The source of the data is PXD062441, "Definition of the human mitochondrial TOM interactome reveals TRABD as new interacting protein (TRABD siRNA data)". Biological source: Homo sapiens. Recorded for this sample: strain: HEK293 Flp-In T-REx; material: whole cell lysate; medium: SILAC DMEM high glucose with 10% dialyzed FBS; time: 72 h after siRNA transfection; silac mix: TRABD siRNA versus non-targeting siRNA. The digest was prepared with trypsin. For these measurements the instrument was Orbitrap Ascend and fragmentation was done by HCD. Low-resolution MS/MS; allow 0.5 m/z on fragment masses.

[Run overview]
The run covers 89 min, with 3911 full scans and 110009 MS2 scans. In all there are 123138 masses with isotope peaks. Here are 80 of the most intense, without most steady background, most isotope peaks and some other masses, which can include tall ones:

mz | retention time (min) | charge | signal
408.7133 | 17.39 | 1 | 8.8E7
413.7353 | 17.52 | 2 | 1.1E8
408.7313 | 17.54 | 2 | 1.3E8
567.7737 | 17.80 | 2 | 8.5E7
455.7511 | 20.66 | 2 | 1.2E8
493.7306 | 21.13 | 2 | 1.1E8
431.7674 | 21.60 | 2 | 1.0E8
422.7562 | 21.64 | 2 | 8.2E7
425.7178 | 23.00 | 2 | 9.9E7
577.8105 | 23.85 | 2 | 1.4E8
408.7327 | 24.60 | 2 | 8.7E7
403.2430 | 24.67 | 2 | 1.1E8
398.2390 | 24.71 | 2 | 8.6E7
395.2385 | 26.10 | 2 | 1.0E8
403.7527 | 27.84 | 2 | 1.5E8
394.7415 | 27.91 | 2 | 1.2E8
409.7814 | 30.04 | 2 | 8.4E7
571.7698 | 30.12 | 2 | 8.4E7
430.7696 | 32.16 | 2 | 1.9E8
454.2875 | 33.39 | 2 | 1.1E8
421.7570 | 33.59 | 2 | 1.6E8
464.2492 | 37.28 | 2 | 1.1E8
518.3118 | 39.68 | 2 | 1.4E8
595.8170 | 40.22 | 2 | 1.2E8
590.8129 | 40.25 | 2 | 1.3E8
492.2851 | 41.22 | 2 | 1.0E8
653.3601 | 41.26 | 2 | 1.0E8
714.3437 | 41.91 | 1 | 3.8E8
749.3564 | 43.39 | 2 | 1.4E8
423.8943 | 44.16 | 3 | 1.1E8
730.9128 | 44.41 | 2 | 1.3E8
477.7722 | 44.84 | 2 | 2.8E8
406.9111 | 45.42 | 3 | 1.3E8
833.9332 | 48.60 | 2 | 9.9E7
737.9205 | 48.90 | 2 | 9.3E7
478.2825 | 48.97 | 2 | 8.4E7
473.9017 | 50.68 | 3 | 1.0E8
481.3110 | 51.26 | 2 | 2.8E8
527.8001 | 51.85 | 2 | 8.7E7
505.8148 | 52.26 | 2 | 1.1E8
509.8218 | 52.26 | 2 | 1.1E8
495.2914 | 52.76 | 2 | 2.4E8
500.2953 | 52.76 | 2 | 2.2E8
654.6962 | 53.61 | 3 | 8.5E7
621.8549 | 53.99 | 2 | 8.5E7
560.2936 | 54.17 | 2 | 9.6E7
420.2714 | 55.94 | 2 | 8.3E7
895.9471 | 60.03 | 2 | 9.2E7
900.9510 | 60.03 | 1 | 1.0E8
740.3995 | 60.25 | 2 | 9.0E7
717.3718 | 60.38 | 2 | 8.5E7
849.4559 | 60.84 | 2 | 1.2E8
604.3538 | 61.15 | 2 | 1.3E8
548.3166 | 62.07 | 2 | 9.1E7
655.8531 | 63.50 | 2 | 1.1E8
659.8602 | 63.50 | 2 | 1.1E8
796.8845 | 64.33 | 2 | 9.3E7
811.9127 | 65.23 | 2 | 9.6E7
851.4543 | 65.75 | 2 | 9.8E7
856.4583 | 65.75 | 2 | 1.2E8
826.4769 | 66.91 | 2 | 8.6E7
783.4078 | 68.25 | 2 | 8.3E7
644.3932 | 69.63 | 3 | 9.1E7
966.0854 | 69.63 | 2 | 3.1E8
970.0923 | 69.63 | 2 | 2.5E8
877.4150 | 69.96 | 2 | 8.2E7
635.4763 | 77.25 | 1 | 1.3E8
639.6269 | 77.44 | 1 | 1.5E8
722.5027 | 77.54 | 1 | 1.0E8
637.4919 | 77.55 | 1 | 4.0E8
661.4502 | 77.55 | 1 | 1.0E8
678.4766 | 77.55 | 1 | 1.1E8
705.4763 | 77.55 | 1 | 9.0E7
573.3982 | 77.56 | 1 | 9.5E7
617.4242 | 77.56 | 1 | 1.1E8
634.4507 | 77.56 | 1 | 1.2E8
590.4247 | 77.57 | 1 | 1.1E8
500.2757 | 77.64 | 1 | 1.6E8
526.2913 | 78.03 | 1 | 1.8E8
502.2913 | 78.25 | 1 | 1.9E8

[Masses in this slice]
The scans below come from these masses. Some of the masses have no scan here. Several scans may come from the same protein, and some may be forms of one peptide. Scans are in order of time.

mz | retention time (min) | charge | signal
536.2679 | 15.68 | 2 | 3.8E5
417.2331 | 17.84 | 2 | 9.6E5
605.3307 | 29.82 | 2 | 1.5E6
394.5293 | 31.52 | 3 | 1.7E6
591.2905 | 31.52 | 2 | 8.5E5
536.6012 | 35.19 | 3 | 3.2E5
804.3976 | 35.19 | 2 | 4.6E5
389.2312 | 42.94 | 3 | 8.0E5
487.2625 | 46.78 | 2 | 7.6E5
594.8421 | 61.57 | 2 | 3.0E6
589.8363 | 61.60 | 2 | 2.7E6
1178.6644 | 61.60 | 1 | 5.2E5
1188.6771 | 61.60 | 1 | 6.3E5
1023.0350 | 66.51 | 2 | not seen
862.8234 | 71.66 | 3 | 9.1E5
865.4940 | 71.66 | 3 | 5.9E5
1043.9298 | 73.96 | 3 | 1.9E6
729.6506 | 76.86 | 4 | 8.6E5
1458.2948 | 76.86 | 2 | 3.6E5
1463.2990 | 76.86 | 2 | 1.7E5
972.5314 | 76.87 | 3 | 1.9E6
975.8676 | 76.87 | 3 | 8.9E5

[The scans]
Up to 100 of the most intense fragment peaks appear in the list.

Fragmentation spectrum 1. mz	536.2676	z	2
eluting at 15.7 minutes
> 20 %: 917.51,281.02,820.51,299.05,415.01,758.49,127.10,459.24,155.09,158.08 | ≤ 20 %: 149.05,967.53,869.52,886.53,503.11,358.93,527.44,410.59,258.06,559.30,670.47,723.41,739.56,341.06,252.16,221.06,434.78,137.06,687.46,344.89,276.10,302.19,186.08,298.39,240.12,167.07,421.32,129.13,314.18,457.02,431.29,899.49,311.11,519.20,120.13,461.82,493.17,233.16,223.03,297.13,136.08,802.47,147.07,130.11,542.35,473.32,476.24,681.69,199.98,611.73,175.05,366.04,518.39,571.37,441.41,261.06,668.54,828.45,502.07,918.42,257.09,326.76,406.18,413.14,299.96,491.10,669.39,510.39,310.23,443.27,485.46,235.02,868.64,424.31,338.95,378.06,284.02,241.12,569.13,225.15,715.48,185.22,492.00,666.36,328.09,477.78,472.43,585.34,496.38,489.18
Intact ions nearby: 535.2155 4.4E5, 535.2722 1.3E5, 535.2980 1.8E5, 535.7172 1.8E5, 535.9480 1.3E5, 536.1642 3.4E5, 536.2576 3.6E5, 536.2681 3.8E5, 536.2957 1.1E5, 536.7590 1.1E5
Peak assignments: imm. F = 120.13, y1 = 155.09, a2 = 158.08, b2 = 186.08, b3-17 = 297.13, y2 = 302.19, b3 = 314.18, y3 = 431.29, y7-18^2 = 434.78, b5-17 = 496.38, parent-18^2 = 527.44, y4-17 = 542.35, y4 = 559.30, y5-17 = 670.47, y5 = 687.46, y6 = 758.49, y7-17 = 869.52, y7 = 886.53, b8-18 = 899.49, b8 = 917.51, b8 M+1 = 918.42
Candidates: {"NAQAQQEFK(+8.01)": 0.99}
Source protein: DnaJ homolog subfamily C member 7 (DNAJC7, Q99615)

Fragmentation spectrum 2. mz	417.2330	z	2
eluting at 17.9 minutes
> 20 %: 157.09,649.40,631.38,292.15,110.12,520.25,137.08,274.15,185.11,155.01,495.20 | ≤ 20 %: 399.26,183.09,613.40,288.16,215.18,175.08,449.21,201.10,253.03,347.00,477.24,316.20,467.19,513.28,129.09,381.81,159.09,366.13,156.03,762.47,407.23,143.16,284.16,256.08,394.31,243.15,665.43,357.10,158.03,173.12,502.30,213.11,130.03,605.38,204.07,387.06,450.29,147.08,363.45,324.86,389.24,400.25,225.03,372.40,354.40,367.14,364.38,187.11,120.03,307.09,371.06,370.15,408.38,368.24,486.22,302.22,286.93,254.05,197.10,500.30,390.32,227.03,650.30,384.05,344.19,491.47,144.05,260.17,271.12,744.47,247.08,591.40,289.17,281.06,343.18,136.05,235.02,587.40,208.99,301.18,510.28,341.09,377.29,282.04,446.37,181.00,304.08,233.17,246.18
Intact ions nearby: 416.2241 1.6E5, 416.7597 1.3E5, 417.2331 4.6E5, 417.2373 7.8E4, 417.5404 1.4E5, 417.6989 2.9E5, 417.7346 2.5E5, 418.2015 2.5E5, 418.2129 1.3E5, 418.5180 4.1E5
Peak assignments: imm. H = 110.12, y1-18 = 137.08, y1 = 155.01, a2 = 157.09, b2 = 185.11, y2-18 = 274.15, y2 = 292.15, y6^2 = 381.81, y3 = 407.23, y4-18 = 502.30, y4 = 520.25, y5 = 649.40, y5 M+1 = 650.30, y6-18 = 744.47, y6 = 762.47
Candidates: {"ALELDHK(+8.01)": 0.99}
Source protein: DnaJ homolog subfamily C member 7 (DNAJC7, Q99615)

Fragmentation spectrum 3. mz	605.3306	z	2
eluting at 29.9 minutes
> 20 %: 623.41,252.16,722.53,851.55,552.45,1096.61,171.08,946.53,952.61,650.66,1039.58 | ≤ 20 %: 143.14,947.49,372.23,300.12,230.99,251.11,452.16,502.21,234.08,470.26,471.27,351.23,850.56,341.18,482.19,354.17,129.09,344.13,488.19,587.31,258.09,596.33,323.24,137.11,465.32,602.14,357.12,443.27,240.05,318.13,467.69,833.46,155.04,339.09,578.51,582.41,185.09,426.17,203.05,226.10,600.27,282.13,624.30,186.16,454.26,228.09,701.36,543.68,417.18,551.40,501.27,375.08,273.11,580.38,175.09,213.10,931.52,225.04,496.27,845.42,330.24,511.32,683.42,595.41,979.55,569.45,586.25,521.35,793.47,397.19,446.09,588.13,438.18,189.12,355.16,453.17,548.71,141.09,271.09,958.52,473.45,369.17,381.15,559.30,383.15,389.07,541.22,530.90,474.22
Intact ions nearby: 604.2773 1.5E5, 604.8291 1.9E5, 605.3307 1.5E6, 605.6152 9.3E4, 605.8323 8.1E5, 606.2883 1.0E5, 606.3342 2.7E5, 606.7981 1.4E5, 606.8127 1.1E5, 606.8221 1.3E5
Peak assignments: y1-18 = 137.11, a2 = 143.14, y1 = 155.04, b2 = 171.08, y2-18 = 234.08, b3-18 = 240.05, y2 = 252.16, b3 = 258.09, b4-18 = 341.18, y3 = 351.23, y4 = 465.32, b5-18 = 470.26, b5 = 488.19, y5 = 552.45, b6-18 = 569.45, b6 = 587.31, parent-18^2 = 596.33, y6 = 623.41, y6 M+1 = 624.30, y7 = 722.53, y8-18 = 833.46, y8 = 851.55, y9 = 952.61, b10 = 958.52, y10 = 1039.58, y11 = 1096.61
Candidates: {"LGSTEVASNVPK(+8.01)": 0.99}
Source protein: YTH domain-containing family protein 2 (YTHDF2, Q9Y5A9)

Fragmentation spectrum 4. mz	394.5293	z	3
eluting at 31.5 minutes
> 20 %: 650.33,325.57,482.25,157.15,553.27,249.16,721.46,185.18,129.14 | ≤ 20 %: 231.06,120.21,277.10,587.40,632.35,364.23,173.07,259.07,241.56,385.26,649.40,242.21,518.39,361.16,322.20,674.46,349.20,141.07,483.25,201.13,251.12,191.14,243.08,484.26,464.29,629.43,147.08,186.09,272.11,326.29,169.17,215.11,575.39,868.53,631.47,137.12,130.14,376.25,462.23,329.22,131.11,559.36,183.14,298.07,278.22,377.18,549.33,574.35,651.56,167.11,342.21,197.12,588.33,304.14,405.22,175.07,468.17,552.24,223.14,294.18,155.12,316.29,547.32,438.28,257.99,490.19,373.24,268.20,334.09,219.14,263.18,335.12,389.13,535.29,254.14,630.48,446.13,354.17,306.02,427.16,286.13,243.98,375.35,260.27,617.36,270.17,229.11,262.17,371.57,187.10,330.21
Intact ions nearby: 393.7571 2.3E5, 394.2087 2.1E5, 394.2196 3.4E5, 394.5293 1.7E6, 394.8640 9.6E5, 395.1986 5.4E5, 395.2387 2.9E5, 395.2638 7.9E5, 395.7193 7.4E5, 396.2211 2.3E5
Peak assignments: imm. F = 120.21, a2 = 157.15, y1 or b2 = 185.18, y3^2 or y6^3 = 241.56, y4^2 = 277.10, y2 = 322.20, y5^2 = 325.57, y3 = 482.25, y3 M+1 = 483.25, y4 = 553.27, b6 = 629.43, b6 M+1 = 630.48, y5 = 650.33, y6 = 721.46, y7 = 868.53
Candidates: {"ALEFAPAC(+57.02)HR(+10.01)": 0.99}
Source protein: DnaJ homolog subfamily C member 7 (DNAJC7, Q99615)

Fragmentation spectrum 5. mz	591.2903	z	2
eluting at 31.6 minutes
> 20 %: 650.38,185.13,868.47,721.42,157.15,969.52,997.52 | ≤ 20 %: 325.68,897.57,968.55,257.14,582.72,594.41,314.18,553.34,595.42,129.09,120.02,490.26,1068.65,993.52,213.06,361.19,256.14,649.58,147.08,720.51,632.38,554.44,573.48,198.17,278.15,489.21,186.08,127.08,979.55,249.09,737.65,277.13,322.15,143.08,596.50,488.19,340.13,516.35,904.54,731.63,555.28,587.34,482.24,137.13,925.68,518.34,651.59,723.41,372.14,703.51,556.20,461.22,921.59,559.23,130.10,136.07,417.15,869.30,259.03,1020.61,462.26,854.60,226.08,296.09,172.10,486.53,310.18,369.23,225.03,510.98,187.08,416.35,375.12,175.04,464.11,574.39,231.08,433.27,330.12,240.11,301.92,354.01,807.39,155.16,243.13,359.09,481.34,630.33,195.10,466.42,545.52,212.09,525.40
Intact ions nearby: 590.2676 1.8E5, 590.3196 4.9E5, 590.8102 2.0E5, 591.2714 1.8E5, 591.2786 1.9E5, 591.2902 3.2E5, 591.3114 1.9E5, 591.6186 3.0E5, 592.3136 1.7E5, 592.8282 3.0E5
Same neutral mass as scan 4, at another charge and at about the same time. Shared peaks include that scan's y2, y3, y4, y5, y5^2, y6 and y7.
Peak assignments: imm. F = 120.02, a2 = 157.15, y1 or b2 = 185.13, b3 = 314.18, y2 = 322.15, y5^2 = 325.68, a4 = 433.27, b4 = 461.22, y3 = 482.24, y4 = 553.34, y5 = 650.38, y6 = 721.42, y7 = 868.47, y7 M+1 = 869.30, a9 = 969.52, y8 or b9 = 997.52
Candidates: {"ALEFAPAC(+57.02)HR(+10.01)": 0.99}
Source protein: DnaJ homolog subfamily C member 7 (DNAJC7, Q99615)

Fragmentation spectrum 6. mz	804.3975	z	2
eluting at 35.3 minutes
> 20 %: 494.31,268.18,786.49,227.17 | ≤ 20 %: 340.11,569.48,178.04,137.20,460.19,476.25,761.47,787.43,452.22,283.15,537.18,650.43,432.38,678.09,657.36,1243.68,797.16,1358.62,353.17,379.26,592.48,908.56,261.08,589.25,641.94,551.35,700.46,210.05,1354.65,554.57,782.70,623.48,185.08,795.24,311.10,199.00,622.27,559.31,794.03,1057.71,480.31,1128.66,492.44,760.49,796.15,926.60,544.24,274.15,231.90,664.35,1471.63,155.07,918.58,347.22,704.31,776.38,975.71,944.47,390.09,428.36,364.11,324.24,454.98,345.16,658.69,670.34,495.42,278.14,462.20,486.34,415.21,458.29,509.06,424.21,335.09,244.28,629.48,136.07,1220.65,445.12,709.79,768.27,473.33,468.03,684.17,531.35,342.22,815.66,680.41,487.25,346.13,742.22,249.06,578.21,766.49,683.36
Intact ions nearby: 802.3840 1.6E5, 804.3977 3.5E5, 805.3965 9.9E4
Peak assignments: y1-18 = 137.20, y1 = 155.07, b3-18 = 347.22, a4 = 452.22, b4-18 = 462.20, b4 = 480.31, b5 = 551.35, b6 = 664.35, y6-17 = 683.36, y6 = 700.46, b7-17 = 776.38, b8 = 908.56, y8 = 944.47, y10 = 1128.66, y11 = 1243.68, b12 = 1354.65, y12 = 1358.62, y13 = 1471.63
Candidates: {"K(+8.01)LDDAIEDC(+57.02)TNAVK(+8.01)": 0.99}
Source protein: DnaJ homolog subfamily C member 7 (DNAJC7, Q99615)

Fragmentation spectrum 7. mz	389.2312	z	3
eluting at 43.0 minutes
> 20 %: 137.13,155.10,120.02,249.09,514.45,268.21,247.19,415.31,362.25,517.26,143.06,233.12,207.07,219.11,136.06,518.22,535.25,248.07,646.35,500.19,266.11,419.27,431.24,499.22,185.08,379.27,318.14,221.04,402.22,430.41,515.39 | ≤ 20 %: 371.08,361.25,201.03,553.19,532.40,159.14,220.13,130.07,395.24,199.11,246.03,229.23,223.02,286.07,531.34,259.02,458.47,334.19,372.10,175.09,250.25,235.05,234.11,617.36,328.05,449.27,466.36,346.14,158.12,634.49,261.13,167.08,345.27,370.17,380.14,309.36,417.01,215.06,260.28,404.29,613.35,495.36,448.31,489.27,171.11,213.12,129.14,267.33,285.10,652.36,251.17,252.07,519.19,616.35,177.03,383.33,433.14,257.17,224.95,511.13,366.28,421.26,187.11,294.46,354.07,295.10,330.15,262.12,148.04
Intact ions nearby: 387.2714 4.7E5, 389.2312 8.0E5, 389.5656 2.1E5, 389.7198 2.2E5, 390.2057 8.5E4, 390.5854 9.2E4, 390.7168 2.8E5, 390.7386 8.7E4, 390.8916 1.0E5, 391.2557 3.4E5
Peak assignments: imm. F = 120.02, y1-18 = 137.13, y1 = 155.10, b2 = 266.11, y2 = 268.21, b3 = 379.27, y3 = 415.31, y4 = 514.45, y4 M+1 = 515.39, b5 = 553.19, y5 = 613.35, b6 = 652.36
Candidates: {"QHLSSVVFIK(+8.01)": 0.99}
Source protein: Eukaryotic translation elongation factor 1 epsilon-1 (EEF1E1, O43324)

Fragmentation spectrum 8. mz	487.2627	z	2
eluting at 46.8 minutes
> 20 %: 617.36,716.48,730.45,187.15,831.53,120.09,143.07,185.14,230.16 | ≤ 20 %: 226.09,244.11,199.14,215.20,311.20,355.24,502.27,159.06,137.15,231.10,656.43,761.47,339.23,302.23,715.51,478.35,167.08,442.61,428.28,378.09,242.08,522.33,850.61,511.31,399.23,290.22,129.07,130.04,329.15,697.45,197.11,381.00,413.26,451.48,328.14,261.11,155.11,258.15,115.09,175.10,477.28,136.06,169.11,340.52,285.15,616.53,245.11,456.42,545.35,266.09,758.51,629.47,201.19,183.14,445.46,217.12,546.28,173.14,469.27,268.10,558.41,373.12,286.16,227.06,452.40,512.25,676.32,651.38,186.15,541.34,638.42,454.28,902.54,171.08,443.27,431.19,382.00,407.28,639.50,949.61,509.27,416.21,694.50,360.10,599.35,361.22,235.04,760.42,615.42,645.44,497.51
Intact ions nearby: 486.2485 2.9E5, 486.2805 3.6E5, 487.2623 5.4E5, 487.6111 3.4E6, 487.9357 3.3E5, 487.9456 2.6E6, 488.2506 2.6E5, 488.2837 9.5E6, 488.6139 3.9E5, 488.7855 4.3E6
Peak assignments: a2 = 115.09, b2 = 143.07, y1-18 = 167.08, y1 = 185.14, b3-18 = 226.09, y2 = 242.08, b3 = 244.11, b4-18 = 339.23, y3 = 355.24, y4-17 = 469.27, parent-18^2 = 478.35, y5-18 = 599.35, y5 = 617.36, y6 = 730.45, y7 = 831.53, y8 = 902.54
Candidates: {"AATLMMLGR(+10.01)": 0.99}
Source protein: DnaJ homolog subfamily C member 7 (DNAJC7, Q99615)

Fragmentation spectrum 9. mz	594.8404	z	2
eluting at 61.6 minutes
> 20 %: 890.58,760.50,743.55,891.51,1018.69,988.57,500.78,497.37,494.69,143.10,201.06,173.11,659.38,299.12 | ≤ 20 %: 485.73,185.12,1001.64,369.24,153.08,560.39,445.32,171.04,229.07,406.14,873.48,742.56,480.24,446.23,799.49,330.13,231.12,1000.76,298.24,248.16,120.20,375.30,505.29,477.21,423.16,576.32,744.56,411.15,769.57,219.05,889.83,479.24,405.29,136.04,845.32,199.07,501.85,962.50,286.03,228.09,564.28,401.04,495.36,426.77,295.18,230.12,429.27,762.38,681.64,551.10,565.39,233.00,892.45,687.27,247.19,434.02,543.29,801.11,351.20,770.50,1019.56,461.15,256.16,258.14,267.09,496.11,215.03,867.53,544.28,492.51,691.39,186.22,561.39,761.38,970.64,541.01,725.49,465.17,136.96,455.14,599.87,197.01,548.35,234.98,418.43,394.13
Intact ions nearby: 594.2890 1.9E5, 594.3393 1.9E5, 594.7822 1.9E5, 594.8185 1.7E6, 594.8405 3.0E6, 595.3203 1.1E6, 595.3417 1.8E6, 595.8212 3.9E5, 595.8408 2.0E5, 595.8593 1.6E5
Peak assignments: imm. F = 120.20, a2 = 143.10, b2-18 = 153.08, b2 = 171.04, y1 = 185.12, y2 = 298.24, b3 = 299.12, y3 = 369.24, b4-17 = 429.27, y4 = 497.37, b5-17 = 576.32, y6 = 743.55, y6 M+1 = 744.56, b8-18 or y7-17 = 873.48, y7 = 890.58, y8-17 = 1001.64, y8 = 1018.69, y8 M+1 = 1019.56
Candidates: {"AVQFFVQALR(+10.01)": 0.99}
Source protein: DnaJ homolog subfamily C member 7 (DNAJC7, Q99615)

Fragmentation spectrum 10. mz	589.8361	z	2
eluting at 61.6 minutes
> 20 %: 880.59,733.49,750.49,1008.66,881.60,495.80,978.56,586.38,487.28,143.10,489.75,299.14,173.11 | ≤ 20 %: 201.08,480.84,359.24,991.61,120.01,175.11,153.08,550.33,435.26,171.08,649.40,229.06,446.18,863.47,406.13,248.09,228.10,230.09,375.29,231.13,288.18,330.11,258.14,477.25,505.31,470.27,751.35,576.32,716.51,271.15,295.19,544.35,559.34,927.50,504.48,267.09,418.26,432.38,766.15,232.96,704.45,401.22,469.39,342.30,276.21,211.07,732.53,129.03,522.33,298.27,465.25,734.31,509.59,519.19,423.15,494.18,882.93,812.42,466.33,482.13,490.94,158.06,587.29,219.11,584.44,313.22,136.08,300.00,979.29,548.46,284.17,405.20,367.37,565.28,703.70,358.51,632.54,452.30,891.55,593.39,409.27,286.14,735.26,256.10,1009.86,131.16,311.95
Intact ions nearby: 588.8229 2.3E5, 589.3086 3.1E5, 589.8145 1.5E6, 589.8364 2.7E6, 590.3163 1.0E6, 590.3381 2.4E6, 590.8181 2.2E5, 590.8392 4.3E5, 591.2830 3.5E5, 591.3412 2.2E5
Against scan 9, the neutral mass is about 10.01 Da lighter. Shared peaks include scan 9's b2 and b3. Shifted by that mass: scan 9's y1 to 175.11, y2 to 288.18, y3 to 359.24, y4 to 487.28, y6 to 733.49.
Peak assignments: imm. F = 120.01, a2 = 143.10, b2-18 = 153.08, y1-17 = 158.06, b2 = 171.08, y1 = 175.11, y2 = 288.18, b3 = 299.14, y3-17 = 342.30, y3 = 359.24, a4 = 418.26, b4 = 446.18, y4-17 = 470.27, y4 = 487.28, b5-17 = 576.32, y5 = 586.38, y5 M+1 = 587.29, y6-17 = 716.51, y6 = 733.49, y6 M+1 = 734.31, y7 = 880.59, y7 M+1 = 881.60, y8-17 = 991.61, y8 = 1008.66, y8 M+1 = 1009.86
Candidates: {"AVQFFVQALR": 0.99}
Source protein: DnaJ homolog subfamily C member 7 (DNAJC7, Q99615)

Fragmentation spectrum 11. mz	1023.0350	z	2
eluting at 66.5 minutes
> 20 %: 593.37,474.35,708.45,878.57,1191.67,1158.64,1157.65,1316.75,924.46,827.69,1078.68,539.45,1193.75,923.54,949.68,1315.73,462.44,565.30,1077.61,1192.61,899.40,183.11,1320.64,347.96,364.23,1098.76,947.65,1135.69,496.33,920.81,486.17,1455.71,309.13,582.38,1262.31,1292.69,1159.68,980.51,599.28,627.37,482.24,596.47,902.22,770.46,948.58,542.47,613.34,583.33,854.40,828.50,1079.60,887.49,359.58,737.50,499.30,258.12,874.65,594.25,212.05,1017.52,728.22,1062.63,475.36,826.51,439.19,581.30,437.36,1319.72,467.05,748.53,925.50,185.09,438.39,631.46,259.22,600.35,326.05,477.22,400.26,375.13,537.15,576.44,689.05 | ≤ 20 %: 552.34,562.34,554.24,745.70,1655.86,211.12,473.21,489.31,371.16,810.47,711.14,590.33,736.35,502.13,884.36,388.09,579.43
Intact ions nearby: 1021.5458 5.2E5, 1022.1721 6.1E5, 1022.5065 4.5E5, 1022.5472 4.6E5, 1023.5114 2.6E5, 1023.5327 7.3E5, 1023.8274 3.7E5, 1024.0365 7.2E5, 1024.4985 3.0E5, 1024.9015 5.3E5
Peak assignments: b2 = 185.09, y3-18 = 364.23, b4 = 477.22, y4 = 496.33, a5 = 562.34, y5-17 = 576.44, b5 = 590.33, y5 = 593.37, y5 M+1 = 594.25, y11^2 = 596.47, y6 = 708.45, a7 = 826.51, b7 = 854.40, y8 = 878.57, y10 = 1062.63, y11 = 1191.67, y11 M+1 = 1192.61, y12 = 1292.69, b12-18 = 1319.72, y13 = 1455.71
Candidates: {"LAYELYTEALGIDPNNIK(+8.01)": 0.90}
Source protein: DnaJ homolog subfamily C member 7 (DNAJC7, Q99615)

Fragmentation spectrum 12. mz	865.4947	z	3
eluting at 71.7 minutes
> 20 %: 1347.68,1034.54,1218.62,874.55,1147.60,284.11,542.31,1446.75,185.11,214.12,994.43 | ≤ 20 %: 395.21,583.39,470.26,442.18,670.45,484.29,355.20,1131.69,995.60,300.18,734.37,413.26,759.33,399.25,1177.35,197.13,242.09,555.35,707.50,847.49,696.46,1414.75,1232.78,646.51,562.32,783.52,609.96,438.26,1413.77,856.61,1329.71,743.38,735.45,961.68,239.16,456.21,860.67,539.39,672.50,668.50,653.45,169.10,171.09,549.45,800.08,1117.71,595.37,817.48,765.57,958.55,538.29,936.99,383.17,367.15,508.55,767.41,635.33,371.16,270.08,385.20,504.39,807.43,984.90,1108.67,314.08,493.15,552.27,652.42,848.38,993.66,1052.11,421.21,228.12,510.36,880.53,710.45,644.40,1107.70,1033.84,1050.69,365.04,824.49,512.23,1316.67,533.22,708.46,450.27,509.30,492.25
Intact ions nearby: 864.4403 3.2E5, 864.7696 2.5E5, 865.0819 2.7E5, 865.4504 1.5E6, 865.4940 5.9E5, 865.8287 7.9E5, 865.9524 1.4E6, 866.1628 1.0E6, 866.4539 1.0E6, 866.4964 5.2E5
Peak assignments: a2 = 214.12, b2 = 242.09, y3 = 367.15, b4-17 = 421.21, b4 = 438.26, y4 = 504.39, y6 = 646.51, y7 = 759.33, y15^2 = 765.57, b16^2 = 817.48, y8 = 860.67, y19^2 = 958.55, y9 = 961.68, y11 = 1131.69, y23^2 = 1177.35, y12 = 1232.78
Candidates: {"QIPVLQTNNGPSLTGLTTIAAHLVK(+8.01)": 0.90}
Source protein: Eukaryotic translation elongation factor 1 epsilon-1 (EEF1E1, O43324)

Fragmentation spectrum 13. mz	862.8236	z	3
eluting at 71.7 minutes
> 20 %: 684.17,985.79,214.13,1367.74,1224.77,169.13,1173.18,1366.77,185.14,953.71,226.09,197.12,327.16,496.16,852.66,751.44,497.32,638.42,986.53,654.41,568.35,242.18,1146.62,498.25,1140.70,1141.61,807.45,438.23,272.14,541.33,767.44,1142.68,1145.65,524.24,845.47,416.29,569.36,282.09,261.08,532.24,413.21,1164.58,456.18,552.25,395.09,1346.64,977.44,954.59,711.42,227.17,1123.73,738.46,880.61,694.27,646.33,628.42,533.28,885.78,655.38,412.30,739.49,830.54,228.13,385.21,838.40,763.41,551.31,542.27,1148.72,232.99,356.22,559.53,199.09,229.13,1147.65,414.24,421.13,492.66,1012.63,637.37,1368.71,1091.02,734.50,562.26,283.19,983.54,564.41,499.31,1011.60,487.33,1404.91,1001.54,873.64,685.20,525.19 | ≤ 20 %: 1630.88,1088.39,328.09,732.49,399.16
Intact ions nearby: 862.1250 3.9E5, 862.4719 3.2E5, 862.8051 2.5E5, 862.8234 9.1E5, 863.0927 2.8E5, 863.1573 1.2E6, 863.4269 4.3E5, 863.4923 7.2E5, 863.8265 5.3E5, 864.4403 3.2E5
Compared with scan 12, this peptide measures about 8.01 Da lighter. The peaks in common include scan 12's b2 and b4. Moved by the same mass: that scan's y4 to 496.16, y6 to 638.42, y7 to 751.44, y8 to 852.66, y9 to 953.71.
Peak assignments: a2 = 214.13, b2 = 242.18, b4 = 438.23, y4 = 496.16, b5 = 551.31, y6 = 638.42, b14^2 = 732.49, y7-17 = 734.50, y7 = 751.44, b7-17 = 763.41, y8 = 852.66, y9 = 953.71, b20-18^2 = 1001.54, y11 = 1123.73, y23^2 = 1173.18, y12 = 1224.77
Candidates: {"QIPVLQTNNGPSLTGLTTIAAHLVK": 0.90}
Source protein: Eukaryotic translation elongation factor 1 epsilon-1 (EEF1E1, O43324)

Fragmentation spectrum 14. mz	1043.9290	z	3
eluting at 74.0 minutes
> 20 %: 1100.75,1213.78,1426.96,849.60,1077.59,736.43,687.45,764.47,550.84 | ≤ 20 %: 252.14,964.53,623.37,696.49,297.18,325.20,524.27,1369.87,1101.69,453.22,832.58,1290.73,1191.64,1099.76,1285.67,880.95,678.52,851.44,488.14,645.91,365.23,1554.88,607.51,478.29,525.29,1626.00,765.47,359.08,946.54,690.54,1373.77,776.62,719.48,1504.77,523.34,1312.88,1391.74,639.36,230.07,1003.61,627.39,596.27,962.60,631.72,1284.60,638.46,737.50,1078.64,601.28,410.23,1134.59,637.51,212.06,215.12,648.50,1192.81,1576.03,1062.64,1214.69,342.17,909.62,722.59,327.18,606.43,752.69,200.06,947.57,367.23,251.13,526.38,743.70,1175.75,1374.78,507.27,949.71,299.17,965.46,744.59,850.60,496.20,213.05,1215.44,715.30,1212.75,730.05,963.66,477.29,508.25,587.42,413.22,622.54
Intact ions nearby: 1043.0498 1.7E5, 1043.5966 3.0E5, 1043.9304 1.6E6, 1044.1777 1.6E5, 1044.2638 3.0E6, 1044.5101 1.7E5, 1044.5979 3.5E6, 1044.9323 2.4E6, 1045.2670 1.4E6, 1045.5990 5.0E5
Peak assignments: b2-18 = 212.06, b2 = 230.07, y2 = 252.14, b3-17 = 342.17, b3 = 359.08, y3 = 365.23, y4 = 478.29, b4 = 488.14, y10^2 = 550.84, b5 = 601.28, y11^2 = 607.51, b12^2 = 645.91, y6 = 648.50, b13^2 = 696.49, b6 = 715.30, y7 = 776.62, b7 = 851.44, b17^2 = 880.95, b18^2 = 909.62, b8-18 = 946.54, b8 = 964.53, b8 M+1 = 965.46, y9 = 1003.61, b9 = 1077.59, b9 M+1 = 1078.64, y10 = 1100.75, y10 M+1 = 1101.69, b10 = 1134.59, b11 = 1191.64, b11 M+1 = 1192.81, y11 = 1213.78, y11 M+1 = 1214.69, b12 = 1290.73, y12 = 1312.88, y13 = 1369.87, b13-18 = 1373.77, b13-18 M+1 = 1374.78, b13 = 1391.74, y14 = 1426.96, b14 = 1504.77, y15 = 1554.88, y16 = 1626.00
Candidates: {"NDEELNK(+8.01)LLGGVTIAQGGVLPNIQAVLLPK(+8.01)": 0.99}
Source protein: Histone H2AX (H2AX, P16104) (or a close relative)

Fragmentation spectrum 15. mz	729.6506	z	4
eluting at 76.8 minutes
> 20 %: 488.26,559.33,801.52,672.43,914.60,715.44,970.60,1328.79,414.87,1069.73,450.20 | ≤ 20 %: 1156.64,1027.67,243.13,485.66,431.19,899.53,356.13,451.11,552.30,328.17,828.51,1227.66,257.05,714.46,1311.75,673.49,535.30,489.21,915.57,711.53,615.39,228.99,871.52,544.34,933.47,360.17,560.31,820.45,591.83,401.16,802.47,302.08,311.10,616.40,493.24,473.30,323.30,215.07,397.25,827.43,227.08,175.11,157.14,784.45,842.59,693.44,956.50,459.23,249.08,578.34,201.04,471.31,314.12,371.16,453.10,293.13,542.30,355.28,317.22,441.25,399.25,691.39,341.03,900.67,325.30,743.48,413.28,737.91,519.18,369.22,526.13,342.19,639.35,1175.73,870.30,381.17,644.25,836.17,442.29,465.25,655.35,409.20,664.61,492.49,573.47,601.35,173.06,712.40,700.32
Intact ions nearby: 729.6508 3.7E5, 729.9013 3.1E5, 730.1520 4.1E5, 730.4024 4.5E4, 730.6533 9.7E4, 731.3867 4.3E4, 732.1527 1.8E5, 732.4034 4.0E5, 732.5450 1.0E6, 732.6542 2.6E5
Peak assignments: y1 = 175.11, y3 = 317.22, b5 = 356.13, y8^2 = 401.16, y4-18 = 413.28, y4 = 431.19, y5-17 = 471.31, y5 = 488.26, y5 M+1 = 489.21, y6-17 = 542.30, b7 = 552.30, y6 = 559.33, y6 M+1 = 560.31, y7-17 = 655.35, y7 = 672.43, y7 M+1 = 673.49, b8 = 715.44, b15^2 = 737.91, y8-17 = 784.45, y8 = 801.52, y8 M+1 = 802.47, b9 = 828.51, a10 or b18-18^2 = 871.52, b10 = 899.53, b10 M+1 = 900.67, y9 = 914.60, y9 M+1 = 915.57, b11 = 970.60, y10 = 1027.67, b12 = 1069.73, y11 = 1156.64, y12 = 1227.66, b14 = 1311.75, y13 = 1328.79
Candidates: {"VGAGAPVYLAAVLEYLTAEILELAGNAAR": 0.99}
Source protein: Histone H2AX (H2AX, P16104) (or a close relative)

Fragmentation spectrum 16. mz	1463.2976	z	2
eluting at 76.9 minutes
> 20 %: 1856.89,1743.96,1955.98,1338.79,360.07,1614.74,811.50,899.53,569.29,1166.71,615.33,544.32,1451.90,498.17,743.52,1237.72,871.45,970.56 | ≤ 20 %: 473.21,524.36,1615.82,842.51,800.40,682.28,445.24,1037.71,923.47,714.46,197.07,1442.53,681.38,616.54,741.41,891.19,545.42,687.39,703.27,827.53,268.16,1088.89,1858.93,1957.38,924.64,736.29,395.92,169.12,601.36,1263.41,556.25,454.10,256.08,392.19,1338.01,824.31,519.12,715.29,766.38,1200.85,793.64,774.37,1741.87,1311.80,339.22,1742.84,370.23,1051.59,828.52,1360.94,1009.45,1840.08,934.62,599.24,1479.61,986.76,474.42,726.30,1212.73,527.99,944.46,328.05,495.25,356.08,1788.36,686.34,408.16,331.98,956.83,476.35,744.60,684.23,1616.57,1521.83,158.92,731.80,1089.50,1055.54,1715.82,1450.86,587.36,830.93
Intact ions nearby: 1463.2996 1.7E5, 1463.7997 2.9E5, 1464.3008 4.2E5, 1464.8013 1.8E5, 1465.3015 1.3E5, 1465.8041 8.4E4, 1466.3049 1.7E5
Relative to scan 15, this peptide measures about 10.01 Da heavier. Shared peaks include that scan's b5, b9, b10, b11 and b14. Shifted by that mass: that scan's y5 to 498.17, y6 to 569.29, y7 to 682.28, y8 to 811.50, y10 to 1037.71.
Peak assignments: y2 = 256.08, b5 = 356.08, y5 = 498.17, a7 = 524.36, y6 = 569.29, y7 = 682.28, a8 = 687.39, a9 = 800.40, y8 = 811.50, b9 = 828.52, a10 = 871.45, b10 = 899.53, b11 = 970.56, y10 = 1037.71, b12-18 = 1051.59, y11 = 1166.71, y12 = 1237.72, b14 = 1311.80, y13 = 1338.79, y14 = 1451.90, y15 = 1614.74, y15 M+1 = 1615.82, y16 = 1743.96, y17 = 1856.89, y18 = 1955.98
Candidates: {"VGAGAPVYLAAVLEYLTAEILELAGNAAR(+10.01)": 0.98}
Source protein: Histone H2AX (H2AX, P16104) (or a close relative)

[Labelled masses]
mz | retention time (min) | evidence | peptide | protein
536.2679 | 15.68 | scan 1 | NAQAQQEFK(+8.01) | DNAJC7
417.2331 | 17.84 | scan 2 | ALELDHK(+8.01) | DNAJC7
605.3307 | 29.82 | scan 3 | LGSTEVASNVPK(+8.01) | YTHDF2
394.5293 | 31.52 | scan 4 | ALEFAPAC(+57.02)HR(+10.01) | DNAJC7
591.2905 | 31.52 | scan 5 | ALEFAPAC(+57.02)HR(+10.01) | DNAJC7
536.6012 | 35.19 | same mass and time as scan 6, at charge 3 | K(+8.01)LDDAIEDC(+57.02)TNAVK(+8.01) | DNAJC7
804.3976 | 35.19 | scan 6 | K(+8.01)LDDAIEDC(+57.02)TNAVK(+8.01) | DNAJC7
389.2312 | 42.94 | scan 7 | QHLSSVVFIK(+8.01) | EEF1E1
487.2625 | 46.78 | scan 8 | AATLMMLGR(+10.01) | DNAJC7
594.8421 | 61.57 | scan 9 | AVQFFVQALR(+10.01) | DNAJC7
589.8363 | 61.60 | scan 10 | AVQFFVQALR | DNAJC7
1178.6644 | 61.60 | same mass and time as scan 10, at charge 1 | AVQFFVQALR | DNAJC7
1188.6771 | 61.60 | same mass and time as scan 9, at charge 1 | AVQFFVQALR(+10.01) | DNAJC7
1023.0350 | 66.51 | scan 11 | LAYELYTEALGIDPNNIK(+8.01) | DNAJC7
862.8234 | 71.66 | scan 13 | QIPVLQTNNGPSLTGLTTIAAHLVK | EEF1E1
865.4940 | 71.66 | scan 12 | QIPVLQTNNGPSLTGLTTIAAHLVK(+8.01) | EEF1E1
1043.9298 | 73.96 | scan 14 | NDEELNK(+8.01)LLGGVTIAQGGVLPNIQAVLLPK(+8.01) | H2AX (or a close relative)
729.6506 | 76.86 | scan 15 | VGAGAPVYLAAVLEYLTAEILELAGNAAR | H2AX (or a close relative)
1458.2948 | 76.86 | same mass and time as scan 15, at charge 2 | VGAGAPVYLAAVLEYLTAEILELAGNAAR | H2AX (or a close relative)
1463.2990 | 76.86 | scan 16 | VGAGAPVYLAAVLEYLTAEILELAGNAAR(+10.01) | H2AX (or a close relative)
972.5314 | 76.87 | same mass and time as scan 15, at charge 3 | VGAGAPVYLAAVLEYLTAEILELAGNAAR | H2AX (or a close relative)
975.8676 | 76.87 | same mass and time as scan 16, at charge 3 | VGAGAPVYLAAVLEYLTAEILELAGNAAR(+10.01) | H2AX (or a close relative)

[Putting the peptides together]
- Scans 1, 2, 4, 5, 6, 8, 9, 10 and 11: 7 peptides of DnaJ homolog subfamily C member 7 (DNAJC7, Q99615). These scans cover residues 69-77, 122-137, 168-177, 229-238, 274-291 and 309-322 of its 494 residues.
- Scans 7, 12 and 13: 2 peptides of Eukaryotic translation elongation factor 1 epsilon-1 (EEF1E1, O43324). These scans cover residues 29-53 and 157-166 of its 174 residues.
- Scans 14, 15 and 16: 2 peptides of Histone H2AX (H2AX, P16104). These scans cover residues 44-72 and 90-119 of its 143 residues. Each could also come from a close relative.